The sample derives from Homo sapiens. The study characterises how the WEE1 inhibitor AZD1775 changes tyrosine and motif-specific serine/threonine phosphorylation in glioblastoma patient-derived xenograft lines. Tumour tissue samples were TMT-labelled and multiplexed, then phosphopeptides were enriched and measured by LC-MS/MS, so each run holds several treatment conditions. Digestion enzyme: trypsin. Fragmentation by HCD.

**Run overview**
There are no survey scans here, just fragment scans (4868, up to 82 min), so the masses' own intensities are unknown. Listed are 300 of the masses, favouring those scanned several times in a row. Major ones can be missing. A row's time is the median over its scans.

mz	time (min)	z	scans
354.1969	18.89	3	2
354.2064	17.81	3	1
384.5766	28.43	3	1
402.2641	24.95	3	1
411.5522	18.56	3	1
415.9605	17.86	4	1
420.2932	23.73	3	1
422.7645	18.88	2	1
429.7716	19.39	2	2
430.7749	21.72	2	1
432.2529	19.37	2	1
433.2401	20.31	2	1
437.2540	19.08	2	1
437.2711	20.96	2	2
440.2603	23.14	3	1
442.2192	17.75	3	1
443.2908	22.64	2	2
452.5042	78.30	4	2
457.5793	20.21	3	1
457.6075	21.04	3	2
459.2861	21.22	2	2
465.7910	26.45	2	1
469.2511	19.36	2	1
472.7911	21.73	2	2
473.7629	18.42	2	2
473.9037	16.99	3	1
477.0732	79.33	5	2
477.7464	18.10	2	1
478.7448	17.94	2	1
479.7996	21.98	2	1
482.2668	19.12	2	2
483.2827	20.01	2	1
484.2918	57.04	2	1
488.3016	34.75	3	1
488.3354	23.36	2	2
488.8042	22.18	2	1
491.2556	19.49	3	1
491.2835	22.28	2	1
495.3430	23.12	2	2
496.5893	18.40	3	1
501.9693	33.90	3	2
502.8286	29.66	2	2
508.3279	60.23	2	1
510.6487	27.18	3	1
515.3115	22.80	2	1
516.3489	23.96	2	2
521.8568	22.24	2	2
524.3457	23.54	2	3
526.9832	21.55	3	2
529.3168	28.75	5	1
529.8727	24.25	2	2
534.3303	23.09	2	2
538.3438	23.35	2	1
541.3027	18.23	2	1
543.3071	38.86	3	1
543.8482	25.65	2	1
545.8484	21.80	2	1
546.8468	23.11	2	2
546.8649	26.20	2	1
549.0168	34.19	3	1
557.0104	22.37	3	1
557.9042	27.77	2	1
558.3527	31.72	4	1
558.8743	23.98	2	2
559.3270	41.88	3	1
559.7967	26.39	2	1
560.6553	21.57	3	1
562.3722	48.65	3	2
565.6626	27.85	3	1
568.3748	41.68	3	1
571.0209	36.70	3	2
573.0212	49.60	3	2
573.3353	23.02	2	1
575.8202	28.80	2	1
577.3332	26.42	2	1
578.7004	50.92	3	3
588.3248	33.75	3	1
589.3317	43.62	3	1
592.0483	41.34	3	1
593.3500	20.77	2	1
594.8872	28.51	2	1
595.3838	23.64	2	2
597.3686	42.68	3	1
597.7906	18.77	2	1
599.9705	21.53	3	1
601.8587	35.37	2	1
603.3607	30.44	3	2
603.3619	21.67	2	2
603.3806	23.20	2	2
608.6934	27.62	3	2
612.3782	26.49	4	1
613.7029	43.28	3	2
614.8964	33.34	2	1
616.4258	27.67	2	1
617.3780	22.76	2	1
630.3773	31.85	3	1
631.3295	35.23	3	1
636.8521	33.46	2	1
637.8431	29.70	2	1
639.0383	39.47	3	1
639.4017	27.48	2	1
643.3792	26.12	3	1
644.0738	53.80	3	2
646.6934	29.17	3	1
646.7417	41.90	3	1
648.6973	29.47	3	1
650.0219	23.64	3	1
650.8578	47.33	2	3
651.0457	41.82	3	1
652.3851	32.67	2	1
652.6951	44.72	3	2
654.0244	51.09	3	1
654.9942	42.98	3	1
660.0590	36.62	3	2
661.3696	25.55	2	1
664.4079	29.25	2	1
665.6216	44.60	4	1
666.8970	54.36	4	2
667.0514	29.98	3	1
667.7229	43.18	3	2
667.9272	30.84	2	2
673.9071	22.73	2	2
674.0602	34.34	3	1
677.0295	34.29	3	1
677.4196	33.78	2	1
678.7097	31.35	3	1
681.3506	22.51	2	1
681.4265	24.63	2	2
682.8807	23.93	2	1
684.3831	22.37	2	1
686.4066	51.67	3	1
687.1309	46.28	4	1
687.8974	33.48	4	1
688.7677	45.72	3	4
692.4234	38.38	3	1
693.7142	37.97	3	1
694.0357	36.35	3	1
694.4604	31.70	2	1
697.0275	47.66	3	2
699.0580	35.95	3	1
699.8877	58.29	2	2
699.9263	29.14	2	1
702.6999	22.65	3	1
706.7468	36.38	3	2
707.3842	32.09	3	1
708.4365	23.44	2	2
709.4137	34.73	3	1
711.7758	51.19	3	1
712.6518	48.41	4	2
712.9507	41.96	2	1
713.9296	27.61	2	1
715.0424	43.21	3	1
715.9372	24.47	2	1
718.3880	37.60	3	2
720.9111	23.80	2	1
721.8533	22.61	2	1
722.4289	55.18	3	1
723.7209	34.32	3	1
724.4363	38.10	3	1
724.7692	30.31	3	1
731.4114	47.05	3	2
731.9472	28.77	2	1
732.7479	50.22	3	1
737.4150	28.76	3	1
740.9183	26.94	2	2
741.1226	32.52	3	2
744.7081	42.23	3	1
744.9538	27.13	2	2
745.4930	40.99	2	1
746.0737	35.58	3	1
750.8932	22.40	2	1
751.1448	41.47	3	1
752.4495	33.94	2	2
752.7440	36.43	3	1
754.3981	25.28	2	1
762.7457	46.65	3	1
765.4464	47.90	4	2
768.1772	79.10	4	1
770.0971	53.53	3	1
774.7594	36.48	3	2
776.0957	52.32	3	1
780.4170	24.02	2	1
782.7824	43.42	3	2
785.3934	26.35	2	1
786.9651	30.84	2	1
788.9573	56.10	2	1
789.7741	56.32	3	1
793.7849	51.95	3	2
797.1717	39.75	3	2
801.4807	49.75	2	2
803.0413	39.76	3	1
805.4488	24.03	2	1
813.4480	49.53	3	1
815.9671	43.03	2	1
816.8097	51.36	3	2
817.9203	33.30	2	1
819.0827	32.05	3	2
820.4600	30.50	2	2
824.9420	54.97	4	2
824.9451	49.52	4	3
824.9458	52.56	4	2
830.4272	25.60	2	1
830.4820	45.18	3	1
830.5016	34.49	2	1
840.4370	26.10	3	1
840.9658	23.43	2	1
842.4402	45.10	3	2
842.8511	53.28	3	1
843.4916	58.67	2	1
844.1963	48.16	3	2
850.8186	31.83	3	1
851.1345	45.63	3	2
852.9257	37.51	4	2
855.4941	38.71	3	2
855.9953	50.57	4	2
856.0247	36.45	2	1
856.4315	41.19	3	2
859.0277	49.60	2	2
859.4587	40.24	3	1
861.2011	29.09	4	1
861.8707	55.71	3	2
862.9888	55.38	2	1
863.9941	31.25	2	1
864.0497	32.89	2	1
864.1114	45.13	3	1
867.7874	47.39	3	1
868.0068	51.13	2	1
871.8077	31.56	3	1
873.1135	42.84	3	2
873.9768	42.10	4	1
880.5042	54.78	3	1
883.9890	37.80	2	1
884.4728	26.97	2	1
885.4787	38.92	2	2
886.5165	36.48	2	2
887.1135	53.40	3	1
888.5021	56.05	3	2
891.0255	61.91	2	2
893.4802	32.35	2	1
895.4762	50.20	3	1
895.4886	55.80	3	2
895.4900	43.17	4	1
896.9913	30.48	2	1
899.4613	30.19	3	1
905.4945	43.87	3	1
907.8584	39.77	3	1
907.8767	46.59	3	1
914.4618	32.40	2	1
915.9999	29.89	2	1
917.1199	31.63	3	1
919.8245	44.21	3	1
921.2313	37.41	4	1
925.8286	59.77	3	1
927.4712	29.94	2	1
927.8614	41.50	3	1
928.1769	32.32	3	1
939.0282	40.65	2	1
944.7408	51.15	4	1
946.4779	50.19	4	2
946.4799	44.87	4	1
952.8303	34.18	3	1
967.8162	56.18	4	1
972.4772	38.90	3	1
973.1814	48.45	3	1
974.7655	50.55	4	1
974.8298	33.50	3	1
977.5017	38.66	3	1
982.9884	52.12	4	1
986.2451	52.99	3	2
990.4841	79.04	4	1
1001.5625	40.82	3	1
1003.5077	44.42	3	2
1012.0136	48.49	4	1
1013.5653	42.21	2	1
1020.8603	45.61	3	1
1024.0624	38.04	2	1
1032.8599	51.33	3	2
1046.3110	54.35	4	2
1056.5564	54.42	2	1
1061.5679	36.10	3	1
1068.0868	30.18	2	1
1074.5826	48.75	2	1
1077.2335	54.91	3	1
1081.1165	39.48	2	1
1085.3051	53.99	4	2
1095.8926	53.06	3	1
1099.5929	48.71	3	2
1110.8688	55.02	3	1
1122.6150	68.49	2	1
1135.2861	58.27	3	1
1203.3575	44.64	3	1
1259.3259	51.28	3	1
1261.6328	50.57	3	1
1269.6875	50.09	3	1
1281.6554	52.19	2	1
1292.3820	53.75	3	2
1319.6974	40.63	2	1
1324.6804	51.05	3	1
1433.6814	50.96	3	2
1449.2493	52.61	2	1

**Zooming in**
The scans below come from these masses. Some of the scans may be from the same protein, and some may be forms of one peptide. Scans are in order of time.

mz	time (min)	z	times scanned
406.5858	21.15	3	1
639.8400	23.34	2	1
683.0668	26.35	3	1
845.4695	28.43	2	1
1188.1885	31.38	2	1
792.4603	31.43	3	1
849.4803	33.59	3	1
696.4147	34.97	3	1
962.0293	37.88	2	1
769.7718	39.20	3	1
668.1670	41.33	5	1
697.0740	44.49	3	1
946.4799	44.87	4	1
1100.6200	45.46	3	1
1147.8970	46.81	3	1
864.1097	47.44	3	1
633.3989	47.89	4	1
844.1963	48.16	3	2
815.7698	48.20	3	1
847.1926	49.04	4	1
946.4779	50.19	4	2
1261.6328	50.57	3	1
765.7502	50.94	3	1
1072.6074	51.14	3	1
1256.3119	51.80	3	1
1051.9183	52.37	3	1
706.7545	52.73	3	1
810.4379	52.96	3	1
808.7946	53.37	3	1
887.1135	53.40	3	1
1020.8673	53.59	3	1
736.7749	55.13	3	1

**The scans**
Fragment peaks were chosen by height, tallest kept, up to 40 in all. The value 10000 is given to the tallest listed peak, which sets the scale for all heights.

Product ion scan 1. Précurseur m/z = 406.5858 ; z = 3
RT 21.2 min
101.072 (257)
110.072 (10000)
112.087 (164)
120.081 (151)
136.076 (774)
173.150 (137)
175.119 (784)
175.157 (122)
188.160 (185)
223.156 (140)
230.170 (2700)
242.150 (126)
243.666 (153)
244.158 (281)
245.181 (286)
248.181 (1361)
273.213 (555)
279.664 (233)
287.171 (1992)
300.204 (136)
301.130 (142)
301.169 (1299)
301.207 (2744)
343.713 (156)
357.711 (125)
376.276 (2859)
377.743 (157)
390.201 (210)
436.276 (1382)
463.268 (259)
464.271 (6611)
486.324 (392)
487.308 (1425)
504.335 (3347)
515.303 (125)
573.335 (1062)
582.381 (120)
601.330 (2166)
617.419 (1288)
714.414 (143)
Peak annotations: 110.072 [imm H]; 136.076 [imm Y]; 230.170 [tag ion]; 242.150 [AGL internal]; 245.181 [y(2)²⁺]; 273.213 [a(1)]; 301.130 [YH internal]; 301.169 [b(3)²⁺]; 301.207 [b(1)]; 376.276 [y(1)]; 377.743 [y(5)²⁺]; 436.276 [a(2)]; 464.271 [b(2)]; 573.335 [a(3)]; 601.330 [b(3)]; 617.419 [y(4)]
Suggested sequence: [TMT6plex]-AYHAGLK[TMT6plex] - 0.95

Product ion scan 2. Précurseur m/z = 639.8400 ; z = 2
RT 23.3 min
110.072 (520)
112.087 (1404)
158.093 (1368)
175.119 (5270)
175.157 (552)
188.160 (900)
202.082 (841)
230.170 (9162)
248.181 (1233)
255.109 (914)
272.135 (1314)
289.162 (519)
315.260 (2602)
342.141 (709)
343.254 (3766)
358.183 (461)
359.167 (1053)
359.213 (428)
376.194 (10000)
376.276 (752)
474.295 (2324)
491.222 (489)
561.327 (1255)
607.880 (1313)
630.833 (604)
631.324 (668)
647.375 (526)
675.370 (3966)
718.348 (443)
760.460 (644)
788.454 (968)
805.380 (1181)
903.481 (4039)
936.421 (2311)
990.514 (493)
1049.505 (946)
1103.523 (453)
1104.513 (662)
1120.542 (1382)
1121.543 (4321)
Peak annotations: 112.087 [imm R-NH3]; 158.093 [y(1)-NH3]; 175.119 [y(1)]; 202.082 [SN internal]; 230.170 [tag ion]; 272.135 [y(2)-NH3]; 289.162 [y(2)]; 315.260 [a(1)]; 343.254 [b(1)]; 358.183 [y(3)-H2O]; 359.167 [y(3)-NH3]; 376.194 [y(3)]; 474.295 [b(2)]; 491.222 [y(4)]; 561.327 [b(3)]; 630.833 [precursor-H2O²⁺]; 631.324 [precursor-NH3²⁺]; 647.375 [a(4)]; 675.370 [b(4)]; 718.348 [y(6)]; 760.460 [a(5)]; 788.454 [b(5)]; 805.380 [y(7)]; 903.481 [b(6)]; 936.421 [y(8)]; 990.514 [b(7)]
Suggested sequence: [TMT6plex]-LMSNLDSNR - 0.99

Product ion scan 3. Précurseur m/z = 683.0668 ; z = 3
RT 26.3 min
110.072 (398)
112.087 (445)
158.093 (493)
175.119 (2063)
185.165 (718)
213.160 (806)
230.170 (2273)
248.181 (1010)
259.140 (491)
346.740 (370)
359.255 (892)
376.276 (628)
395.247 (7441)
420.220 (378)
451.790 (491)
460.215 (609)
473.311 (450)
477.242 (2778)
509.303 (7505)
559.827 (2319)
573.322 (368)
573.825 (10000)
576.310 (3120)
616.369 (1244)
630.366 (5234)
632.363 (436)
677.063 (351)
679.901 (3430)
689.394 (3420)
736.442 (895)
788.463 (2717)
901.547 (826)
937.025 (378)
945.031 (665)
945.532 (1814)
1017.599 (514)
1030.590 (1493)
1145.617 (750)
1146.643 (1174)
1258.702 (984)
Peak annotations: 112.087 [imm R-NH3]; 158.093 [y(1)-NH3]; 175.119 [y(1)]; 185.165 [IV-CO internal]; 213.160 [IV internal]; 230.170 [tag ion]; 259.140 [y(2)-NH3]; 395.247 [b(3)²⁺]; 420.220 [y(4)]; 451.790 [b(4)²⁺]; 460.215 [y(5)-NH3]; 477.242 [y(5)]; 509.303 [b(5)²⁺]; 573.825 [b(6)²⁺]; 576.310 [y(6)]; 630.366 [b(7)²⁺]; 677.063 [precursor-H2O³⁺]; 679.901 [b(8)²⁺]; 689.394 [y(7)]; 736.442 [b(9)²⁺]; 788.463 [y(8)]; 901.547 [y(9)]; 1017.599 [b(5)]; 1030.590 [y(10)]; 1145.617 [y(11)]; 1146.643 [b(6)]; 1258.702 [y(12)]
Suggested sequence: [TMT6plex]-K[TMT6plex]SDIDEIVLVGGSTR - 0.99

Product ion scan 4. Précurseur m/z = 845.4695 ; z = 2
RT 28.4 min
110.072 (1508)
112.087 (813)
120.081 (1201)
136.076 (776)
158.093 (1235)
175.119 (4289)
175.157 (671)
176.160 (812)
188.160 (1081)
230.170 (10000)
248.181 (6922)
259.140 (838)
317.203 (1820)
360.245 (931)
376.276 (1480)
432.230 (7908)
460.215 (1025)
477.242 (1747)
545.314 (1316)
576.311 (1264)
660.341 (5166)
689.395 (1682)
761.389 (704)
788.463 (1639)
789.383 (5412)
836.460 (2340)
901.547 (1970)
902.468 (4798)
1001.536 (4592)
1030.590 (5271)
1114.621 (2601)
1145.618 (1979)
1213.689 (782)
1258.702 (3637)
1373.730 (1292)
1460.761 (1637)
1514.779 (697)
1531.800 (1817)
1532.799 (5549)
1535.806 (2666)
Compared with scan 3, the neutral mass is about 357.25 Da lighter. The peaks in common include that scan's y(5), y(6), y(7), y(8), y(9), y(10), y(11) and y(12). Shifted by that mass: that scan's b(5) to 660.341 (b(4) here), b(6) to 789.383 (b(5) here).
Peak annotations: 112.087 [imm R-NH3]; 158.093 [y(1)-NH3]; 175.119 [y(1)]; 230.170 [tag ion]; 259.140 [y(2)-NH3]; 317.203 [b(1)]; 432.230 [b(2)]; 460.215 [y(5)-NH3]; 477.242 [y(5)]; 545.314 [b(3)]; 576.311 [y(6)]; 660.341 [b(4)]; 689.395 [y(7)]; 761.389 [a(5)]; 788.463 [y(8)]; 789.383 [b(5)]; 836.460 [precursor-H2O²⁺]; 901.547 [y(9)]; 902.468 [b(6)]; 1001.536 [b(7)]; 1030.590 [y(10)]; 1114.621 [b(8)]; 1145.618 [y(11)]; 1213.689 [b(9)]; 1258.702 [y(12)]; 1373.730 [y(13)]
Suggested sequence: [TMT6plex]-SDIDEIVLVGGSTR - 0.99

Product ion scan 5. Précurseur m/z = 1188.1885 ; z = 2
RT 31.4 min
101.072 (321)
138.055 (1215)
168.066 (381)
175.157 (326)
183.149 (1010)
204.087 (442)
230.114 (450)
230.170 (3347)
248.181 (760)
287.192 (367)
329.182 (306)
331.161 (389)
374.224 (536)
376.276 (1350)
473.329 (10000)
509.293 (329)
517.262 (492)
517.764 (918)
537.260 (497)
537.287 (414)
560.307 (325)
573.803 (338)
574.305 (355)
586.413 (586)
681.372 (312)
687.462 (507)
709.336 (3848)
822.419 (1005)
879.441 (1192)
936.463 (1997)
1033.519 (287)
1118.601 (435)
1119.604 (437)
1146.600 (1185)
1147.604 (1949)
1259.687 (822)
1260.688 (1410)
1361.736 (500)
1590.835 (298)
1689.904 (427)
Peak annotations: 101.072 [imm Q]; 230.114 [TQ internal]; 230.170 [tag ion]; 287.192 [b(1)]; 329.182 [TQV internal]; 331.161 [TTQ internal]; 374.224 [b(2)]; 376.276 [y(1)]; 473.329 [y(2)]; 509.293 [a(3)]; 537.287 [b(3)]; 586.413 [y(3)]; 687.462 [y(4)]; 709.336 [b(5)]; 822.419 [b(6)]; 879.441 [b(7)]; 936.463 [b(8)]; 1033.519 [b(9)]; 1118.601 [a(10)]; 1119.604 [a(10) iso1]; 1146.600 [b(10)]; 1259.687 [b(11)]
Suggested sequence: [TMT6plex]-GSYGDLGGPIITTQVTIPK[TMT6plex] - 0.99

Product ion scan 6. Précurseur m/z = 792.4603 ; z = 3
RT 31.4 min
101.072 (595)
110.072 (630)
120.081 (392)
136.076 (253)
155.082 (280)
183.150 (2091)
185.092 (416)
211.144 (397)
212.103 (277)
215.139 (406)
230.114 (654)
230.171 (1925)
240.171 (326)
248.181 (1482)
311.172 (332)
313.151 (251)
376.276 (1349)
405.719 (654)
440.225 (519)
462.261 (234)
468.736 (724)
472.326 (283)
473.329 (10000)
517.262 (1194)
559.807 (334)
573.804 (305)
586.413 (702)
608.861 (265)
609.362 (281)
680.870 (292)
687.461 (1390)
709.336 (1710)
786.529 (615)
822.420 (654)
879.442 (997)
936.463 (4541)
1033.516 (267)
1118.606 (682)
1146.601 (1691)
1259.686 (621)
Same neutral mass as scan 5, in a different charge state and at about the same time. Recurring here: that scan's b(8), b(9), b(10), b(11), y(1), y(2), y(3) and y(4).
Peak annotations: 101.072 [imm Q]; 136.076 [imm Y]; 155.082 [GP internal]; 183.150 [PI-CO internal]; 211.144 [PI internal]; 212.103 [GGP internal]; 215.139 [IT internal]; 230.114 [TQ internal]; 230.171 [tag ion]; 376.276 [y(1)]; 473.329 [y(2)]; 586.413 [y(3)]; 687.461 [y(4)]; 709.336 [b(5)]; 786.529 [y(5)]; 822.420 [b(6)]; 879.442 [b(7)]; 936.463 [b(8)]; 1033.516 [b(9)]; 1118.606 [a(10)]; 1146.601 [b(10)]; 1259.686 [b(11)]
Suggested sequence: [TMT6plex]-GSYGDLGGPIITTQVTIPK[TMT6plex] - 0.99

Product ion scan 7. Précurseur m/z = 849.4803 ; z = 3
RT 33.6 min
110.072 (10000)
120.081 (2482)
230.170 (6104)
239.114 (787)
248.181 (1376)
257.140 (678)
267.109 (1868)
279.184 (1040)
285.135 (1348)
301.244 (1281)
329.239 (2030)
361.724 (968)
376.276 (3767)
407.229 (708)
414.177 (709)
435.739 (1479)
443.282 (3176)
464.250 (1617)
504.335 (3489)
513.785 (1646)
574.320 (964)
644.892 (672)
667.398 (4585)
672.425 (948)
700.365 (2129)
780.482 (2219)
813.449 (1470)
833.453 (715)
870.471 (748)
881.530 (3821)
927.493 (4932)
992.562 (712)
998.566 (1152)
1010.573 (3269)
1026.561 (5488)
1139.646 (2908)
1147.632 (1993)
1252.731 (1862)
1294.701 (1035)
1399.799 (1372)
Peak annotations: 110.072 [imm H]; 120.081 [imm F]; 230.170 [tag ion]; 239.114 [HE-CO internal]; 257.140 [FH-CO internal]; 267.109 [HE internal]; 285.135 [FH internal]; 301.244 [a(1)]; 329.239 [b(1)]; 376.276 [y(1)]; 414.177 [FHE internal]; 443.282 [b(2)]; 504.335 [y(2)]; 574.320 [y(7)²⁺]; 667.398 [y(3)]; 700.365 [b(4)]; 780.482 [y(4)]; 813.449 [b(5)]; 833.453 [b(13)²⁺]; 870.471 [b(6)]; 881.530 [y(5)]; 927.493 [b(7)]; 992.562 [y(6)-H2O]; 998.566 [a(8)]; 1010.573 [y(6)]; 1026.561 [b(8)]; 1139.646 [b(9)]; 1147.632 [y(7)]; 1252.731 [b(10)]; 1294.701 [y(8)]; 1399.799 [b(11)]
Suggested sequence: [TMT6plex]-VNPC[Carbamidomethyl]IGGVILFHETLYQK[TMT6plex] - 0.99

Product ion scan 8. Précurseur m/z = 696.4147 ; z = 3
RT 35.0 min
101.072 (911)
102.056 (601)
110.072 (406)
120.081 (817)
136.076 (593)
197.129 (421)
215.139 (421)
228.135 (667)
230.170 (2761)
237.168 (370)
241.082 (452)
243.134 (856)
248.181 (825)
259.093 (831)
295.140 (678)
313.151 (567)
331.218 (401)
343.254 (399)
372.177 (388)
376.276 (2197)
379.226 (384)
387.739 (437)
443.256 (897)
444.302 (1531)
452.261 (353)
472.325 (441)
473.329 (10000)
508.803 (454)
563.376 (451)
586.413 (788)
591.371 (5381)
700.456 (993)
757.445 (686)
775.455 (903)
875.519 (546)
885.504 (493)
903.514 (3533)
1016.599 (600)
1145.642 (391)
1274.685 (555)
Peak annotations: 102.056 [imm E]; 136.076 [imm Y]; 230.170 [tag ion]; 237.168 [y(2)²⁺]; 331.218 [b(1)]; 376.276 [y(1)]; 444.302 [b(2)]; 473.329 [y(2)]; 586.413 [y(3)]
Suggested sequence: [TMT6plex]-TLPAIRAGEYEALPK[TMT6plex] - 0.65

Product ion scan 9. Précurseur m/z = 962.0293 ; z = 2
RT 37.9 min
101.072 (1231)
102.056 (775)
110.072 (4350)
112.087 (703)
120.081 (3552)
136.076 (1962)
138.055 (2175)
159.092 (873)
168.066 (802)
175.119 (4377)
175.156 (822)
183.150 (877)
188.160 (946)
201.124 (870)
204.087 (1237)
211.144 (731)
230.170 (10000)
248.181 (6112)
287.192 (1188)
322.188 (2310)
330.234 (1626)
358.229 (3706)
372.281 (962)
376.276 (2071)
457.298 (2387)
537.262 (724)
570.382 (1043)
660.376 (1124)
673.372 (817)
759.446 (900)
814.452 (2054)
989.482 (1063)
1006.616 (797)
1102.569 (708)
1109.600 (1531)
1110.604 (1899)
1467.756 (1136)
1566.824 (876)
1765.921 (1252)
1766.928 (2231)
Peak annotations: 101.072 [imm Q]; 102.056 [imm E]; 112.087 [imm R-NH3]; 120.081 [imm F]; 175.119 [y(1)]; 230.170 [tag ion]; 322.188 [y(2)]; 330.234 [a(1)]; 358.229 [b(1)]; 457.298 [b(2)]; 570.382 [b(3)]; 814.452 [b(5)]; 1109.600 [y(9)]; 1110.604 [y(9) iso1]
Suggested sequence: [TMT6plex]-QVLEDFPTISLEFR - 0.90

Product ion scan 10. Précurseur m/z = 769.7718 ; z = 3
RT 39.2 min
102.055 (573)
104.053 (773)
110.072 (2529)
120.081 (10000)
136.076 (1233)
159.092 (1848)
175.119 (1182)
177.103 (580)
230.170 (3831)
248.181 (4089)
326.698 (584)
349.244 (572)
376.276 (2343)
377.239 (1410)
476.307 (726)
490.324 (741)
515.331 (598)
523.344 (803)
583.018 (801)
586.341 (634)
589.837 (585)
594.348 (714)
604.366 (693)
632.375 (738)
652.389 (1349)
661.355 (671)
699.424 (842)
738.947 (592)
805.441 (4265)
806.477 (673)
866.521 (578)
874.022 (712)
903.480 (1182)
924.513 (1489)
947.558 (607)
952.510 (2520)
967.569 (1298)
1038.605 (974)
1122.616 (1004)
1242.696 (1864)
Peak annotations: 110.072 [imm H]; 120.081 [imm F]; 175.119 [y(1)]; 230.170 [tag ion]; 326.698 [y(5)²⁺]; 349.244 [a(1)]; 377.239 [b(1)]; 490.324 [b(2)]; 515.331 [y(4)]; 604.366 [b(3)]; 652.389 [y(5)]; 805.441 [b(6)]; 866.521 [y(7)]; 924.513 [a(7)]; 952.510 [b(7)]; 967.569 [y(8)]; 1038.605 [y(9)]; 1122.616 [b(9)]; 1242.696 [y(11)]
Suggested sequence: [TMT6plex]-FLNSGGFIGFATTIHQIVR - 0.99

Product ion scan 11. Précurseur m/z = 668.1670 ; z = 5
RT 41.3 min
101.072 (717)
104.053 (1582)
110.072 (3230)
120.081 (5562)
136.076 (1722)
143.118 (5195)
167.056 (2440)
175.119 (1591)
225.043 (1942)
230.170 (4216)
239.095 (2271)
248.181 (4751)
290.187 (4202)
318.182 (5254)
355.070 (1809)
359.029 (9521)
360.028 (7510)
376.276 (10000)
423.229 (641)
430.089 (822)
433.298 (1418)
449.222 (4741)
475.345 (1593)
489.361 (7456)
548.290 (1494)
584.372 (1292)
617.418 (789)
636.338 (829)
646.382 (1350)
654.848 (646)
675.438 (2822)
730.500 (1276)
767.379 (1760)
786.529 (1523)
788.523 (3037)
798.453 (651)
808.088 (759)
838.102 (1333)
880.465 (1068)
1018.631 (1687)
Peak annotations: -
Suggested sequence: not identified

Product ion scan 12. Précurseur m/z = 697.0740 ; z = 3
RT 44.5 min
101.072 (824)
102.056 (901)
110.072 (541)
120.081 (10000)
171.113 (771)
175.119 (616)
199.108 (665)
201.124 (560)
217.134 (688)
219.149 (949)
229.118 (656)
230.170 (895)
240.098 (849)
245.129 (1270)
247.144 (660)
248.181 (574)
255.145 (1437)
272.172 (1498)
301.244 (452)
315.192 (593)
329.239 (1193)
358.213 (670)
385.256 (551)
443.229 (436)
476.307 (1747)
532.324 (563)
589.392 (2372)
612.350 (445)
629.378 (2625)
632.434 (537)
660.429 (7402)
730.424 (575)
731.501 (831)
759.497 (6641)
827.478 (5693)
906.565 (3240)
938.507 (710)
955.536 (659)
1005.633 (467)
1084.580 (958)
Peak annotations: 101.072 [imm Q]; 102.056 [imm E]; 120.081 [imm F]; 171.113 [AV internal]; 175.119 [y(1)]; 199.108 [PT internal]; 201.124 [VE-CO internal]; 217.134 [PF-CO internal]; 219.149 [VF-CO internal]; 229.118 [VE internal]; 230.170 [tag ion]; 245.129 [PF internal]; 247.144 [VF internal]; 255.145 [y(2)-NH3]; 272.172 [y(2)]; 301.244 [a(1)]; 315.192 [y(5)²⁺]; 329.239 [b(1)]; 358.213 [PFL internal]; 385.256 [y(3)]; 443.229 [PTPF internal]; 476.307 [b(2)]; 532.324 [y(4)]; 589.392 [b(3)]; 612.350 [y(5)-NH3]; 629.378 [y(5)]; 632.434 [a(4)]; 660.429 [b(4)]; 730.424 [y(6)]; 731.501 [a(5)]; 759.497 [b(5)]; 827.478 [y(7)]; 906.565 [b(6)]; 938.507 [y(8)-NH3]; 955.536 [y(8)]; 1005.633 [b(7)]; 1084.580 [y(9)]
Suggested sequence: [TMT6plex]-VFLAVFVEQPTPFLPR - 0.99

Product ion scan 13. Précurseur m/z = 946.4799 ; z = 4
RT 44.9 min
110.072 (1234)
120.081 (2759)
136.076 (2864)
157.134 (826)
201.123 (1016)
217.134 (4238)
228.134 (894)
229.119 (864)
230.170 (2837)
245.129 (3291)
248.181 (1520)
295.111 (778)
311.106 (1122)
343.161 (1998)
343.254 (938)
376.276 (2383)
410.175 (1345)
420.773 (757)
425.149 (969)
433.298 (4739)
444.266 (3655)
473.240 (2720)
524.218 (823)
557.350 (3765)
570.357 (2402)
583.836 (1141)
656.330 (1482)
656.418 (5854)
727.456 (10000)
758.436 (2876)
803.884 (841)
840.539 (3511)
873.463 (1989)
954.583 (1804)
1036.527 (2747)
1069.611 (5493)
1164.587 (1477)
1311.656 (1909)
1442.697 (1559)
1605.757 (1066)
Peak annotations: 110.072 [imm H]; 120.081 [imm F]; 136.076 [imm Y]; 201.123 [DI-CO internal]; 217.134 [PF-CO internal]; 228.134 [IN internal]; 229.119 [DI internal]; 230.170 [tag ion]; 245.129 [PF internal]; 295.111 [YM internal]; 311.106 [YM[Oxidation] internal]; 343.161 [IND internal]; 376.276 [y(1)]; 410.175 [YM[Oxidation]V internal]; 425.149 [NYM[Oxidation] internal]; 433.298 [y(2)]; 444.266 [b(2)]; 473.240 [DPFI internal]; 524.218 [NYM[Oxidation]V internal]; 557.350 [b(3)]; 570.357 [y(3)]; 656.330 [y(9)²⁺]; 656.418 [b(4)]; 727.456 [b(5)]; 758.436 [y(5)]; 840.539 [b(6)]; 873.463 [y(6)]; 954.583 [b(7)]; 1036.527 [y(7)]; 1069.611 [b(8)]; 1164.587 [y(8)]; 1311.656 [y(9)]; 1442.697 [y(10)]; 1605.757 [y(11)]
Suggested sequence: [TMT6plex]-VDIVAINDPFIDLNYM[Oxidation]VYMFQYDSTHGK[TMT6plex] - 0.98

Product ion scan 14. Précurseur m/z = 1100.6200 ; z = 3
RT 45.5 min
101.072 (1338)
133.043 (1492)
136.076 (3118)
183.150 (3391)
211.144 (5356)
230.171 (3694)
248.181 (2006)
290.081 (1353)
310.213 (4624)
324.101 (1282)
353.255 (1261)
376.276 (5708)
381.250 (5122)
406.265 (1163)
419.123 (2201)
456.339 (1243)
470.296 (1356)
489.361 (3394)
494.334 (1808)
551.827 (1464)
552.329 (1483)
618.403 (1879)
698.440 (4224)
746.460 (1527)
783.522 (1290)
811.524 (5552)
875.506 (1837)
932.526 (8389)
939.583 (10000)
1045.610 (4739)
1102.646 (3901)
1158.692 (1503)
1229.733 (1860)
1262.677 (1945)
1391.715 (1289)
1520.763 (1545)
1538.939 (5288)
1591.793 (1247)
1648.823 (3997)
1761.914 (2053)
Peak annotations: 101.072 [imm Q]; 133.043 [imm C(cam)]; 136.076 [imm Y]; 183.150 [IP-CO internal]; 211.144 [IP internal]; 230.171 [tag ion]; 290.081 [C[Carbamidomethyl]E internal]; 310.213 [PLV internal]; 324.101 [YC[Carbamidomethyl] internal]; 376.276 [y(1)]; 381.250 [GIPL internal]; 419.123 [C[Carbamidomethyl]EE internal]; 456.339 [b(2)]; 489.361 [y(2)]; 494.334 [PLVAI internal]; 618.403 [y(3)]; 698.440 [b(4)]; 746.460 [y(4)]; 811.524 [b(5)]; 875.506 [y(5)]; 932.526 [y(6)]; 939.583 [b(6)]; 1045.610 [y(7)]; 1102.646 [b(7)]; 1158.692 [y(8)]; 1229.733 [y(9)]; 1262.677 [b(8)]; 1391.715 [b(9)]; 1520.763 [b(10)]; 1538.939 [y(12)]; 1591.793 [b(11)]; 1648.823 [b(12)]; 1761.914 [b(13)]
Suggested sequence: [TMT6plex]-LLNQLQYC[Carbamidomethyl]EEAGIPLVAIIGEQELK[TMT6plex] - 0.99

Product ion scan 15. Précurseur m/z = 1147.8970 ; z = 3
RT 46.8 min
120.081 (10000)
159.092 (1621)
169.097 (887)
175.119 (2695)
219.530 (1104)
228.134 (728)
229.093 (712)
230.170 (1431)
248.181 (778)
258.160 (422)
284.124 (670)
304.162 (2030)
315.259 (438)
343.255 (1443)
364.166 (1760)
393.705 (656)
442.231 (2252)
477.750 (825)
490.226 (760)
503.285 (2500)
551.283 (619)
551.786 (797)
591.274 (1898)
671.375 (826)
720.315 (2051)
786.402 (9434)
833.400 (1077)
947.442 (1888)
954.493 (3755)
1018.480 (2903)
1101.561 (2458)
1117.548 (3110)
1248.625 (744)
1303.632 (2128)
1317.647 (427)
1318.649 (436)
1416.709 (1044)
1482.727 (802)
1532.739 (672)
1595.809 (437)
Peak annotations: 120.081 [imm F]; 159.092 [imm W]; 169.097 [PA internal]; 175.119 [y(1)]; 228.134 [IN internal]; 229.093 [NN internal]; 230.170 [tag ion]; 284.124 [PAD internal]; 304.162 [y(2)]; 315.259 [a(1)]; 343.255 [b(1)]; 490.226 [y(4)]; 503.285 [b(2)]; 591.274 [y(5)]; 671.375 [b(4)]; 720.315 [y(6)]; 786.402 [b(5)]; 833.400 [y(7)]; 947.442 [y(8)]; 954.493 [b(7)]; 1018.480 [y(9)]; 1101.561 [b(8)]; 1117.548 [y(10)]; 1248.625 [b(9)]; 1303.632 [y(11)]; 1317.647 [b(10)-H2O]; 1318.649 [b(10)-H2O iso1]; 1416.709 [y(12)]; 1482.727 [b(11)]; 1595.809 [b(12)]
Suggested sequence: [TMT6plex]-IC[Carbamidomethyl]PADPAFFSFINNSDLWVANIETGEER - 0.99

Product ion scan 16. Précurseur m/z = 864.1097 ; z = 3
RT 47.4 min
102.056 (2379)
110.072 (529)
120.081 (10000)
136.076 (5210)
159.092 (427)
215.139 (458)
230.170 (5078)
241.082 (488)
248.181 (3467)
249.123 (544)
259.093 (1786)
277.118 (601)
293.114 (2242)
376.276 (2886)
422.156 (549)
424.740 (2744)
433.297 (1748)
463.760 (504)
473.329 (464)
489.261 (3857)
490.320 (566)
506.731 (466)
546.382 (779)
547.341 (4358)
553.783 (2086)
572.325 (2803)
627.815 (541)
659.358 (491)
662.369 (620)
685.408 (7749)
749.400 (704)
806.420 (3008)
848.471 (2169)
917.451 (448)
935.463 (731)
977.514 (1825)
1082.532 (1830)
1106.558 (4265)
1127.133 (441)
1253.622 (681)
Peak annotations: 102.056 [imm E]; 120.081 [imm F]; 136.076 [imm Y]; 230.170 [tag ion]; 241.082 [EE-H2O internal]; 249.123 [EF-CO internal]; 259.093 [EE internal]; 277.118 [EF internal]; 293.114 [YE internal]; 376.276 [y(1)]; 422.156 [YEE internal]; 490.320 [y(2)]; 547.341 [y(3)]; 572.325 [b(4)]; 662.369 [y(4)]; 685.408 [b(5)]; 749.400 [y(5)]; 806.420 [y(6)]; 848.471 [b(6)]; 917.451 [y(7)-H2O]; 935.463 [y(7)]; 977.514 [b(7)]; 1082.532 [y(8)]; 1106.558 [b(8)]; 1253.622 [b(9)]
Suggested sequence: [TMT6plex]-AAAEIYEEFLAAFEGSDGNK[TMT6plex] - 0.99

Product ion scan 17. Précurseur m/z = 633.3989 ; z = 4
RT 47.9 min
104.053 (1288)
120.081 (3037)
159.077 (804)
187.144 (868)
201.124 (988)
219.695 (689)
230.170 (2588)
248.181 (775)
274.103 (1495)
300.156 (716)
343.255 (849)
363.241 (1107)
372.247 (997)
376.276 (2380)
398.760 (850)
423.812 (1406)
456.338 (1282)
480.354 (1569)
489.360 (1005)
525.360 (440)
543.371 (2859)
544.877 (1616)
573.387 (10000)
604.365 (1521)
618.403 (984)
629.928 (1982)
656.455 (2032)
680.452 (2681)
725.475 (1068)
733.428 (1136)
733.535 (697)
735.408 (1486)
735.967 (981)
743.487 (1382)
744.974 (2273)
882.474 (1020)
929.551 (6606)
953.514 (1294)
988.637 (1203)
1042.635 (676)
Peak annotations: 159.077 [SA internal]; 201.124 [LS internal]; 230.170 [tag ion]; 274.103 [SAD internal]; 300.156 [ADI internal]; 343.255 [b(1)]; 376.276 [y(1)]; 423.812 [y(3)²⁺]; 456.338 [b(2)]; 480.354 [y(4)²⁺]; 525.360 [b(3)-H2O]; 543.371 [b(3)]; 544.877 [y(5)²⁺]; 573.387 [y(6)²⁺]; 629.928 [y(7)²⁺]; 656.455 [b(4)]; 680.452 [y(8)²⁺]; 725.475 [b(5)-H2O]; 733.535 [y(2)]; 735.967 [y(9)-H2O²⁺]; 743.487 [b(5)]; 744.974 [y(9)²⁺]; 929.551 [b(7)]; 1042.635 [b(8)]
Suggested sequence: [TMT6plex]-ILSISADIETIGEILK[TMT6plex]K[TMT6plex] - 0.99

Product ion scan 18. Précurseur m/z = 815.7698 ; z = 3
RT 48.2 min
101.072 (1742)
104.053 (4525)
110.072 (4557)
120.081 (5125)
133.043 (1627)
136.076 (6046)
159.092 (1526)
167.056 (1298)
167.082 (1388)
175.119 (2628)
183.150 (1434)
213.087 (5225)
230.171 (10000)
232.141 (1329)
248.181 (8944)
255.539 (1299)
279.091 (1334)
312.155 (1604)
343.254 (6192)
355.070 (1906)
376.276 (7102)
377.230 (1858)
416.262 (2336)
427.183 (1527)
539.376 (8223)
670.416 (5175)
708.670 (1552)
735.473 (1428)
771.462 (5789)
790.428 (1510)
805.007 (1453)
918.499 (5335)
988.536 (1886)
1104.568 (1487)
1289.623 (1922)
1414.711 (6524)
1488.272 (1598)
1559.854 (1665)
Peak annotations: 104.053 [imm M]; 133.043 [imm C(cam)]; 159.092 [imm W]; 175.119 [y(1)]; 213.087 [PD internal]; 230.171 [tag ion]; 232.141 [y(2)]; 312.155 [PDV internal]; 343.254 [b(1)]; 416.262 [y(4)]; 427.183 [PDVD internal]; 539.376 [b(3)]; 670.416 [b(4)]; 771.462 [b(5)]; 918.499 [b(6)]; 988.536 [y(8)]; 1414.711 [y(12)]
Suggested sequence: [TMT6plex]-LPVMTM[Oxidation]IPDVDC[Carbamidomethyl]LLWAIGR - 0.99

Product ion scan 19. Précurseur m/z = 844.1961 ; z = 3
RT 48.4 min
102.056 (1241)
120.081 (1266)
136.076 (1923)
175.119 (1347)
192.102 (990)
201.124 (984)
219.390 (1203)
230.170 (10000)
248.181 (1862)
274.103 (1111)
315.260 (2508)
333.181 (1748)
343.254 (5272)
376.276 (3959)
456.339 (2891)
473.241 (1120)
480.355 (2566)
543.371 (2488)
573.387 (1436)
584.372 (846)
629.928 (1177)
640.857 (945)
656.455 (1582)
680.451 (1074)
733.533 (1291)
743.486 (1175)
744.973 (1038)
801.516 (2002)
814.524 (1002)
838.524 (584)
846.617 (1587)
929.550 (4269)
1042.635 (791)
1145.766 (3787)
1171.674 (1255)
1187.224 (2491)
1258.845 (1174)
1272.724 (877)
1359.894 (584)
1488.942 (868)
Same neutral mass as scan 17, in a different charge state. Recurring here: that scan's b(8), y(1), y(2), y(4)²⁺, y(6)²⁺, y(7)²⁺, y(8)²⁺ and y(9)²⁺.
Peak annotations: 102.056 [imm E]; 201.124 [LS internal]; 230.170 [tag ion]; 274.103 [SAD internal]; 315.260 [a(1)]; 343.254 [b(1)]; 376.276 [y(1)]; 456.339 [b(2)]; 480.355 [y(4)²⁺]; 543.371 [b(3)]; 573.387 [y(6)²⁺]; 629.928 [y(7)²⁺]; 656.455 [b(4)]; 680.451 [y(8)²⁺]; 733.533 [y(2)]; 743.486 [b(5)]; 744.973 [y(9)²⁺]; 801.516 [y(10)²⁺]; 814.524 [b(6)]; 838.524 [precursor-NH3³⁺]; 846.617 [y(3)]; 929.550 [b(7)]; 1042.635 [b(8)]; 1145.766 [y(6)]; 1171.674 [b(9)]; 1258.845 [y(7)]; 1272.724 [b(10)]; 1359.894 [y(8)]; 1488.942 [y(9)]
Suggested sequence: [TMT6plex]-ILSISADIETIGEILK[TMT6plex]K[TMT6plex] - 0.99

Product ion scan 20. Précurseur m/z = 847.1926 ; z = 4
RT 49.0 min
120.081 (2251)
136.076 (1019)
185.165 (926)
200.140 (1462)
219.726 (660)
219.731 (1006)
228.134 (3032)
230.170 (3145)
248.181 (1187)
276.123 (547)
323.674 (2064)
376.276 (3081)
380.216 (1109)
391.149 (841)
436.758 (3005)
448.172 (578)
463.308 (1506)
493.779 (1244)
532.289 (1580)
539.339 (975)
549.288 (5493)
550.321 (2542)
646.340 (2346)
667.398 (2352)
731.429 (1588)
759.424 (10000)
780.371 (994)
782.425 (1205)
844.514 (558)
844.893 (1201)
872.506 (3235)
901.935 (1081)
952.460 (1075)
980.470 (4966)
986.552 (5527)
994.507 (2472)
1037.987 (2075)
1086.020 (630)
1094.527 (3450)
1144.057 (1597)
Peak annotations: 120.081 [imm F]; 136.076 [imm Y]; 200.140 [LN-CO internal]; 228.134 [LN internal]; 230.170 [tag ion]; 376.276 [y(1)]; 539.339 [y(2)]; 549.288 [b(3)]; 646.340 [b(4)]; 667.398 [y(3)]; 731.429 [a(5)]; 759.424 [b(5)]; 780.371 [y(10)²⁺]; 782.425 [y(4)]; 844.514 [a(6)]; 844.893 [y(11)²⁺]; 872.506 [b(6)]; 980.470 [y(14)²⁺]; 986.552 [b(7)]; 994.507 [y(6)]; 1037.987 [y(15)²⁺]; 1086.020 [y(16)-NH3²⁺]; 1094.527 [y(16)²⁺]; 1144.057 [y(17)²⁺]
Suggested sequence: [TMT6plex]-GFDPLLNLVLDGTIEYMRDPDDQYK[TMT6plex] - 0.99

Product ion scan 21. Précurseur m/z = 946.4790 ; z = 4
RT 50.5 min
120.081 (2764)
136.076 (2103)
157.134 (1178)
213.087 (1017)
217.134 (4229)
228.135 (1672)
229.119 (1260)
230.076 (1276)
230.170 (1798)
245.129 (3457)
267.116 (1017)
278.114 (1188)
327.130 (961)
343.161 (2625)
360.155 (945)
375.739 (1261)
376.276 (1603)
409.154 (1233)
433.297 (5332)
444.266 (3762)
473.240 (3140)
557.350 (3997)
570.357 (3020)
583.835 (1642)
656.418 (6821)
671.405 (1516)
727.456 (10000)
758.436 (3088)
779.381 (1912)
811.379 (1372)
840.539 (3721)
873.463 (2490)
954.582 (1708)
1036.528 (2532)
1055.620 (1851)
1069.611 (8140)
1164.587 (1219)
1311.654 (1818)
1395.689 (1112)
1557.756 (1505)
Same precursor as scan 13, but 6 min later. A modification may sit on another residue here, which would move the fragments between the two sites. The peaks in common include scan 13's y(1), y(2), y(3), y(5), y(6), y(7), y(8) and y(9).
Peak annotations: 120.081 [imm F]; 136.076 [imm Y]; 213.087 [DP internal]; 217.134 [PF-CO internal]; 228.135 [IN internal]; 229.119 [DI internal]; 230.076 [ND internal]; 230.170 [tag ion]; 245.129 [PF internal]; 278.114 [NY internal]; 327.130 [NDP internal]; 343.161 [IND internal]; 360.155 [DPF internal]; 376.276 [y(1)]; 409.154 [NYM internal]; 433.297 [y(2)]; 444.266 [b(2)]; 473.240 [DPFI internal]; 557.350 [b(3)]; 570.357 [y(3)]; 656.418 [b(4)]; 671.405 [y(4)]; 727.456 [b(5)]; 758.436 [y(5)]; 779.381 [y(11)-CH4SO²⁺]; 811.379 [y(11)²⁺]; 840.539 [b(6)]; 873.463 [y(6)]; 954.582 [b(7)]; 1036.528 [y(7)]; 1069.611 [b(8)]; 1164.587 [y(8)]; 1311.654 [y(9)]; 1557.756 [y(11)-CH4SO]
Suggested sequence: [TMT6plex]-VDIVAINDPFIDLNYMVYM[Oxidation]FQYDSTHGK[TMT6plex] - 0.90; or [TMT6plex]-VDIVAINDPFIDLNYM[Oxidation]VYMFQYDSTHGK[TMT6plex] - 0.10

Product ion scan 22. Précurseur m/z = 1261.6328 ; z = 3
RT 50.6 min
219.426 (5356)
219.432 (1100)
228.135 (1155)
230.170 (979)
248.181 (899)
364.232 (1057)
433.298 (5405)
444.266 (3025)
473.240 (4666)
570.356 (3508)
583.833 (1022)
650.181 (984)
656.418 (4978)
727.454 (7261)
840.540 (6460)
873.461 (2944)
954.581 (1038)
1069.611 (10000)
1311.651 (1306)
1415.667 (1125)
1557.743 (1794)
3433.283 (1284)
The same neutral mass as scan 21, at another charge and at about the same time. A modification may sit on another residue here, which would move the fragments between the two sites. Shared peaks include that scan's b(5), b(6), b(7), b(8), y(2), y(3), y(6) and y(9).
Peak annotations: 228.135 [IN internal]; 230.170 [tag ion]; 433.298 [y(2)]; 444.266 [b(2)]; 473.240 [DPFI internal]; 570.356 [y(3)]; 656.418 [b(4)]; 727.454 [b(5)]; 840.540 [b(6)]; 873.461 [y(6)]; 954.581 [b(7)]; 1069.611 [b(8)]; 1311.651 [y(9)]
Suggested sequence: [TMT6plex]-VDIVAINDPFIDLNYM[Oxidation]VYMFQYDSTHGK[TMT6plex] - 0.50; or [TMT6plex]-VDIVAINDPFIDLNYMVYM[Oxidation]FQYDSTHGK[TMT6plex] - 0.35

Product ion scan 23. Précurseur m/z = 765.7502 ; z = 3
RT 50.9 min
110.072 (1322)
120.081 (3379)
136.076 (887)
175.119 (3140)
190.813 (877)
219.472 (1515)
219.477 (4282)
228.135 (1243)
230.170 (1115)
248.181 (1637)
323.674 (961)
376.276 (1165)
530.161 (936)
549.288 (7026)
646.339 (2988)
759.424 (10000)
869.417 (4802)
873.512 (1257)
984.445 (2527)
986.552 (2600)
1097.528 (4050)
Relative to scan 20, this peptide measures about 1090.51 Da lighter. Shared peaks include scan 20's b(3), b(4), b(5) and b(7).
Peak annotations: 120.081 [imm F]; 136.076 [imm Y]; 175.119 [y(1)]; 228.135 [LN internal]; 230.170 [tag ion]; 549.288 [b(3)]; 646.339 [b(4)]; 759.424 [b(5)]; 869.417 [y(7)]; 984.445 [y(8)]; 986.552 [b(7)]; 1097.528 [y(9)]
Suggested sequence: [TMT6plex]-GFDPLLNLVLDGTIEYMR - 0.90

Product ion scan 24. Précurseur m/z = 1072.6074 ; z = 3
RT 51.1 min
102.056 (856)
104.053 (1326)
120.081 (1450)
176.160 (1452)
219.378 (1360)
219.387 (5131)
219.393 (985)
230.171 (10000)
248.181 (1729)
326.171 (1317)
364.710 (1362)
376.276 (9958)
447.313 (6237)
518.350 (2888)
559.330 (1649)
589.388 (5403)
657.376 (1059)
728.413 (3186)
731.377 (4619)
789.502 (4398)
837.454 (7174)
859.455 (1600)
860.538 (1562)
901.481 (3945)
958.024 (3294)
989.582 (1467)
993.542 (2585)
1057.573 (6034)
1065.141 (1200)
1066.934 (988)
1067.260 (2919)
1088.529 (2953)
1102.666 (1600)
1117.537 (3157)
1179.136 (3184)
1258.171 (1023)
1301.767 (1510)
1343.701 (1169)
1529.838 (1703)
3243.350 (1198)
Peak annotations: 102.056 [imm E]; 230.171 [tag ion]; 376.276 [y(1)]; 447.313 [y(2)]; 518.350 [y(3)]; 559.330 [b(3)]; 589.388 [y(4)]; 731.377 [b(5)]; 789.502 [y(6)]; 837.454 [b(11)²⁺]; 860.538 [y(7)]; 901.481 [b(12)²⁺]; 958.024 [b(13)²⁺]; 989.582 [y(8)]; 993.542 [b(14)²⁺]; 1057.573 [b(15)²⁺]; 1066.934 [precursor-NH3³⁺]; 1067.260 [precursor-NH3³⁺ iso1]; 1088.529 [b(8)]; 1102.666 [y(9)]; 1301.767 [y(11)]
Suggested sequence: [TMT6plex]-SLEGDLEDLK[TMT6plex]DQIAQLEASLAAAK[TMT6plex] - 0.99

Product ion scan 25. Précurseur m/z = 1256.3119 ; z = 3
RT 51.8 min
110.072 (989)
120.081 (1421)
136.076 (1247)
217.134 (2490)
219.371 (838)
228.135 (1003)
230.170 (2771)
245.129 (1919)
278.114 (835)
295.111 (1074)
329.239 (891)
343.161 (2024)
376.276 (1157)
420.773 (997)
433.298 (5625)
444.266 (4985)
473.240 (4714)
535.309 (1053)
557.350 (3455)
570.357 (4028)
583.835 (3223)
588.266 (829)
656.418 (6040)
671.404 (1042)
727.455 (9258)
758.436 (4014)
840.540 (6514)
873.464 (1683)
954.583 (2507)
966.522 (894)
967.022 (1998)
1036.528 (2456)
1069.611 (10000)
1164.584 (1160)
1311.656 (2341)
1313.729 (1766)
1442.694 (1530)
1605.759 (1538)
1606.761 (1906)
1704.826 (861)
Against scan 21, this peptide measures about 15.97 Da lighter. Recurring here: that scan's y(2), y(3), y(4), y(5), y(6), y(7), y(8) and y(9).
Peak annotations: 110.072 [imm H]; 120.081 [imm F]; 136.076 [imm Y]; 217.134 [PF-CO internal]; 228.135 [IN internal]; 230.170 [tag ion]; 245.129 [PF internal]; 278.114 [NY internal]; 295.111 [YM internal]; 329.239 [b(1)]; 343.161 [IND internal]; 376.276 [y(1)]; 433.298 [y(2)]; 444.266 [b(2)]; 473.240 [DPFI internal]; 557.350 [b(3)]; 570.357 [y(3)]; 656.418 [b(4)]; 671.404 [y(4)]; 727.455 [b(5)]; 758.436 [y(5)]; 840.540 [b(6)]; 873.464 [y(6)]; 954.583 [b(7)]; 1036.528 [y(7)]; 1069.611 [b(8)]; 1164.584 [y(8)]; 1311.656 [y(9)]; 1313.729 [b(10)]; 1442.694 [y(10)]; 1605.759 [y(11)]; 1606.761 [y(11) iso1]; 1704.826 [y(12)]
Suggested sequence: [TMT6plex]-VDIVAINDPFIDLNYMVYMFQYDSTHGK[TMT6plex] - 0.99

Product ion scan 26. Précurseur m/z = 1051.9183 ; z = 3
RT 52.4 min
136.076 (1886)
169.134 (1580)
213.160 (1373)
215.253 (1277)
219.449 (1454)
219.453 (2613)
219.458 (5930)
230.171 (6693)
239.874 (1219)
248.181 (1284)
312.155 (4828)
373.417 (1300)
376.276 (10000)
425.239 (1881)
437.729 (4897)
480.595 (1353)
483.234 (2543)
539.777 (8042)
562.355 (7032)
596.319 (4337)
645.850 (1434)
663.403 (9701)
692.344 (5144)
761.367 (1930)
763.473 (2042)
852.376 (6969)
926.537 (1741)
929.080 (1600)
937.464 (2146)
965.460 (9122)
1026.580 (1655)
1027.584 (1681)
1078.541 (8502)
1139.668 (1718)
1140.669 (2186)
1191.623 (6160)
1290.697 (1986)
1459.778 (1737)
Peak annotations: 136.076 [imm Y]; 213.160 [IV internal]; 230.171 [tag ion]; 312.155 [PVD internal]; 376.276 [y(1)]; 425.239 [PVDI internal]; 562.355 [y(2)]; 663.403 [y(3)]; 692.344 [b(4)]; 852.376 [b(5)]; 937.464 [a(6)]; 965.460 [b(6)]; 1026.580 [y(6)]; 1027.584 [y(6) iso1]; 1078.541 [b(7)]; 1139.668 [y(7)]; 1140.669 [y(7) iso1]; 1191.623 [b(8)]; 1290.697 [b(9)]
Suggested sequence: [TMT6plex]-YSPDC[Carbamidomethyl]IIIVVSNPVDILTYVTWK[TMT6plex] - 0.99

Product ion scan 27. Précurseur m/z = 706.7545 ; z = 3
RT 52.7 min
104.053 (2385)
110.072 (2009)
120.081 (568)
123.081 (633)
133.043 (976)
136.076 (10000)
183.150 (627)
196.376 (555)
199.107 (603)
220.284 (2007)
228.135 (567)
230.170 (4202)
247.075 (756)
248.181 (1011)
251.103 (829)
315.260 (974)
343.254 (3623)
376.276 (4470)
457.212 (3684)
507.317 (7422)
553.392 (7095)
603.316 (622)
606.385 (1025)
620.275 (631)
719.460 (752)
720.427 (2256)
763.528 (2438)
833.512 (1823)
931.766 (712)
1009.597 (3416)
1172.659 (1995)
Peak annotations: 104.053 [imm M]; 136.076 [imm Y]; 228.135 [LN internal]; 230.170 [tag ion]; 247.075 [MD internal]; 315.260 [a(1)]; 343.254 [b(1)]; 376.276 [y(1)]; 457.212 [PLMD internal]; 507.317 [y(2)]; 553.392 [b(3)]; 606.385 [y(3)]; 620.275 [PLMDY internal]; 720.427 [y(4)]; 763.528 [b(5)]; 833.512 [y(5)]; 1009.597 [b(7)]; 1172.659 [b(8)]
Suggested sequence: [TMT6plex]-IPIPLMDYILNVMK[TMT6plex] - 0.99

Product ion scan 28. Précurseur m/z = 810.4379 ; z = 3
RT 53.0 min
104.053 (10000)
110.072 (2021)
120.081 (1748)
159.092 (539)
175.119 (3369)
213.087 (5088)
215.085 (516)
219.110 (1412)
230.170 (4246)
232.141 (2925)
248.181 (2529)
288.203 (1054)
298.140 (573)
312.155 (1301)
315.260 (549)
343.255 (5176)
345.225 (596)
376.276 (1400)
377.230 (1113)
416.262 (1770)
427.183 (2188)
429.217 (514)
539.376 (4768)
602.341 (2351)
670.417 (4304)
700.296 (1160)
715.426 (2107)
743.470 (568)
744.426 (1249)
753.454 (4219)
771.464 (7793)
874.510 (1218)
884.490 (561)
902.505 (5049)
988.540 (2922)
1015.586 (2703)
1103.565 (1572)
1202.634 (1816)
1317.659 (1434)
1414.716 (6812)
Compared with scan 18, the neutral mass is about 16.00 Da lighter. Shared peaks include that scan's b(3), b(4), b(5), y(1), y(2), y(4), y(8) and y(12). Moved by the same mass: scan 18's b(6) to 902.505.
Peak annotations: 104.053 [imm M]; 159.092 [imm W]; 175.119 [y(1)]; 213.087 [PD internal]; 230.170 [tag ion]; 232.141 [y(2)]; 312.155 [PDV internal]; 315.260 [a(1)]; 343.255 [b(1)]; 345.225 [y(3)]; 416.262 [y(4)]; 427.183 [PDVD internal]; 429.217 [PVMT internal]; 539.376 [b(3)]; 602.341 [y(5)]; 670.417 [b(4)]; 700.296 [PDVDC[Carbamidomethyl]L internal]; 715.426 [y(6)]; 743.470 [a(5)]; 753.454 [b(5)-H2O]; 771.464 [b(5)]; 874.510 [a(6)]; 884.490 [b(6)-H2O]; 902.505 [b(6)]; 988.540 [y(8)]; 1015.586 [b(7)]; 1103.565 [y(9)]; 1202.634 [y(10)]; 1317.659 [y(11)]; 1414.716 [y(12)]
Suggested sequence: [TMT6plex]-LPVMTMIPDVDC[Carbamidomethyl]LLWAIGR - 0.99

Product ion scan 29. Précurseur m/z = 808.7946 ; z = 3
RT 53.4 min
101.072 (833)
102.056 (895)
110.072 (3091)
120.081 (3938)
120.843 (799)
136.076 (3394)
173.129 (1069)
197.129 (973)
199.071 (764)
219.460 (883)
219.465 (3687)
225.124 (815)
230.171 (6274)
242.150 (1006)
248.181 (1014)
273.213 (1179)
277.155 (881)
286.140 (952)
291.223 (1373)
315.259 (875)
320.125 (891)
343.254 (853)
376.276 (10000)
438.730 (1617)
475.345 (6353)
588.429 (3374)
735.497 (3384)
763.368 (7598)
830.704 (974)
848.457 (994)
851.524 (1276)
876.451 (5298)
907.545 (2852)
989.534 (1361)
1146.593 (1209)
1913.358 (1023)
Peak annotations: 101.072 [imm Q]; 102.056 [imm E]; 120.081 [imm F]; 230.171 [tag ion]; 242.150 [LQ internal]; 286.140 [IGD internal]; 315.259 [a(1)]; 320.125 [GDF internal]; 343.254 [b(1)]; 376.276 [y(1)]; 475.345 [y(2)]; 588.429 [y(3)]; 735.497 [y(4)]; 763.368 [b(4)]; 848.457 [a(5)]; 876.451 [b(5)]; 907.545 [y(6)]; 989.534 [b(6)]
Suggested sequence: [TMT6plex]-IMC[Carbamidomethyl]EILSSLQIGDFLVK[TMT6plex] - 0.99

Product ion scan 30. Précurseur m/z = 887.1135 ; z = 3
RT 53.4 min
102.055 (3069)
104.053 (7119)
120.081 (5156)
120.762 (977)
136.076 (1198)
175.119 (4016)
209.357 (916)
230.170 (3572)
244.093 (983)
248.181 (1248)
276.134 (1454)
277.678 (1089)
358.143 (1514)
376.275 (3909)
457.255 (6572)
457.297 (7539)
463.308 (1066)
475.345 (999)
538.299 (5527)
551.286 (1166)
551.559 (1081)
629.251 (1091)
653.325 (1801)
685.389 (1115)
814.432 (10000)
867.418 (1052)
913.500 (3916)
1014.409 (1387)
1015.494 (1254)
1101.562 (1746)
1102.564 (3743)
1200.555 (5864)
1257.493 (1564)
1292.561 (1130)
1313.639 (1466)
Peak annotations: -
Suggested sequence: no reliable match

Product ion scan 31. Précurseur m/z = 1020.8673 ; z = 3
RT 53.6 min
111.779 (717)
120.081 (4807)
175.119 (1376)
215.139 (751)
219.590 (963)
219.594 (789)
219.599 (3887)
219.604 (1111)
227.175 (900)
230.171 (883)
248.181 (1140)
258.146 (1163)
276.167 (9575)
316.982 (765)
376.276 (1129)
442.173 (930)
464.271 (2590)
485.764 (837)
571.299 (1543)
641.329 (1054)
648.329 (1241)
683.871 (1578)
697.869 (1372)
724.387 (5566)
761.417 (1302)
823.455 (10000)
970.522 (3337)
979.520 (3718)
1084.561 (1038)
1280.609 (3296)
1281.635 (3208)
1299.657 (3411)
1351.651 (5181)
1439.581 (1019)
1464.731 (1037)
Peak annotations: 120.081 [imm F]; 175.119 [y(1)]; 215.139 [TI internal]; 227.175 [IL internal]; 230.171 [tag ion]; 258.146 [VAS internal]; 276.167 [y(2)]; 464.271 [b(2)]; 648.329 [y(6)]; 724.387 [b(4)]; 761.417 [y(7)]; 823.455 [b(5)]; 970.522 [b(6)]; 979.520 [y(9)]; 1084.561 [b(7)]; 1280.609 [y(12)]; 1281.635 [b(10)-H2O]; 1299.657 [b(10)]; 1351.651 [y(13)]; 1464.731 [y(14)]
Suggested sequence: [TMT6plex]-FSPYVFNGGTILAIAGEDFAIVASDTR - 0.99

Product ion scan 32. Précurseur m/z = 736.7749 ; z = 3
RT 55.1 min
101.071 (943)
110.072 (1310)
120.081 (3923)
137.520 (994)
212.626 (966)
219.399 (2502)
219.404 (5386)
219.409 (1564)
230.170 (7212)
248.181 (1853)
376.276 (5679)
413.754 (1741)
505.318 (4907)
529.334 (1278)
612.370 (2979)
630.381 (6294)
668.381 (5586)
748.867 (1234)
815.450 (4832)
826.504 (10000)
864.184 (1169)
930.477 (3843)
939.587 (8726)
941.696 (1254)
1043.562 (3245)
Peak annotations: 120.081 [imm F]; 230.170 [tag ion]; 376.276 [y(1)]; 505.318 [y(2)]; 529.334 [b(2)]; 612.370 [b(3)-H2O]; 630.381 [b(3)]; 668.381 [y(3)]; 815.450 [y(4)]; 826.504 [b(5)]; 930.477 [y(5)]; 939.587 [b(6)]; 1043.562 [y(6)]
Suggested sequence: [TMT6plex]-WITPVLLLIDFYEK[TMT6plex] - 0.99

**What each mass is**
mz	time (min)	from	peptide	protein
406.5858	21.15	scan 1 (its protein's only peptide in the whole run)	[TMT6plex]-AYHAGLK[TMT6plex]	RECQL5 (rests on one peptide)
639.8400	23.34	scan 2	[TMT6plex]-LMSNLDSNR	S100A4
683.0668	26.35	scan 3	[TMT6plex]-K[TMT6plex]SDIDEIVLVGGSTR	HSPA5
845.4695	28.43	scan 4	[TMT6plex]-SDIDEIVLVGGSTR	HSPA5
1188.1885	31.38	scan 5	[TMT6plex]-GSYGDLGGPIITTQVTIPK[TMT6plex]	HNRNPK
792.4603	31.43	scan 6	[TMT6plex]-GSYGDLGGPIITTQVTIPK[TMT6plex]	HNRNPK
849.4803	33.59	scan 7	[TMT6plex]-VNPC[Carbamidomethyl]IGGVILFHETLYQK[TMT6plex]	ALDOA
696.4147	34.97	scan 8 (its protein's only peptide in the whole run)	[TMT6plex]-TLPAIRAGEYEALPK[TMT6plex] (uncertain)	FTCD, if the peptide is right (rests on one peptide)
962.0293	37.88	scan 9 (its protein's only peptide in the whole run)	[TMT6plex]-QVLEDFPTISLEFR	FDFT1 (rests on one peptide)
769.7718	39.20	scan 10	[TMT6plex]-FLNSGGFIGFATTIHQIVR	PLOD3
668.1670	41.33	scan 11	unlabelled	-
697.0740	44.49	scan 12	[TMT6plex]-VFLAVFVEQPTPFLPR	PLOD3
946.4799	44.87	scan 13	[TMT6plex]-VDIVAINDPFIDLNYM[Oxidation]VYMFQYDSTHGK[TMT6plex]	GAPDH
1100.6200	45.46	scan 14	[TMT6plex]-LLNQLQYC[Carbamidomethyl]EEAGIPLVAIIGEQELK[TMT6plex]	HARS1
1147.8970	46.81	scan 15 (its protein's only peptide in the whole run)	[TMT6plex]-IC[Carbamidomethyl]PADPAFFSFINNSDLWVANIETGEER	DPP9 (rests on one peptide)
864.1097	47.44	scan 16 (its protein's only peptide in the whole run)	[TMT6plex]-AAAEIYEEFLAAFEGSDGNK[TMT6plex]	U2SURP (rests on one peptide)
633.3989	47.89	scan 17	[TMT6plex]-ILSISADIETIGEILK[TMT6plex]K[TMT6plex]	HNRNPK
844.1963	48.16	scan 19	[TMT6plex]-ILSISADIETIGEILK[TMT6plex]K[TMT6plex]	HNRNPK
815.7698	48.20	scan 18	[TMT6plex]-LPVMTM[Oxidation]IPDVDC[Carbamidomethyl]LLWAIGR	GSR
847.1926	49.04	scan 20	[TMT6plex]-GFDPLLNLVLDGTIEYMRDPDDQYK[TMT6plex]	LSM7
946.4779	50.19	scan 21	[TMT6plex]-VDIVAINDPFIDLNYMVYM[Oxidation]FQYDSTHGK[TMT6plex] (site uncertain)	GAPDH
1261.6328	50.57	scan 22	[TMT6plex]-VDIVAINDPFIDLNYM[Oxidation]VYMFQYDSTHGK[TMT6plex] (site uncertain)	GAPDH
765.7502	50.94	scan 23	[TMT6plex]-GFDPLLNLVLDGTIEYMR	LSM7
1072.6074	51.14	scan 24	[TMT6plex]-SLEGDLEDLK[TMT6plex]DQIAQLEASLAAAK[TMT6plex]	LMNB1
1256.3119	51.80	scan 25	[TMT6plex]-VDIVAINDPFIDLNYMVYMFQYDSTHGK[TMT6plex]	GAPDH
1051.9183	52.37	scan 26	[TMT6plex]-YSPDC[Carbamidomethyl]IIIVVSNPVDILTYVTWK[TMT6plex]	LDHB
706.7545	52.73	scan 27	[TMT6plex]-IPIPLMDYILNVMK[TMT6plex]	HUWE1
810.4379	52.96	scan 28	[TMT6plex]-LPVMTMIPDVDC[Carbamidomethyl]LLWAIGR	GSR
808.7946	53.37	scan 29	[TMT6plex]-IMC[Carbamidomethyl]EILSSLQIGDFLVK[TMT6plex]	HARS1
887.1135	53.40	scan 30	unlabelled	-
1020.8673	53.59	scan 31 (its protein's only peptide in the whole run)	[TMT6plex]-FSPYVFNGGTILAIAGEDFAIVASDTR	PSMB1 (rests on one peptide)
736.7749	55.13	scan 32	[TMT6plex]-WITPVLLLIDFYEK[TMT6plex]	HUWE1

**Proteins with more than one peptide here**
- Scans 3 and 4: 2 peptides of Endoplasmic reticulum chaperone BiP (HSPA5, P11021). These scans cover residues 353-367 of its 654 residues.
- Scans 5, 6, 17 and 19: 2 peptides of Heterogeneous nuclear ribonucleoprotein K (HNRNPK, P61978). These scans cover residues 87-103 and 378-396 of its 463 residues.
- Scans 10 and 12: 2 peptides of Multifunctional procollagen lysine hydroxylase and glycosyltransferase LH3 (PLOD3, O60568). These scans cover residues 163-181 and 298-313 of its 738 residues.
- Scans 14 and 29: 2 peptides of Histidine--tRNA ligase, cytoplasmic (HARS1, P12081). These scans cover residues 194-210 and 448-472 of its 509 residues.
- Scans 20 and 23: 2 peptides of U6 snRNA-associated Sm-like protein LSm7 (LSM7, Q9UK45). These scans cover residues 39-63 of its 103 residues.
- Scans 27 and 32: 2 peptides of E3 ubiquitin-protein ligase HUWE1 (HUWE1, Q7Z6Z7). These scans cover residues 762-775 and 1582-1595 of its 4374 residues.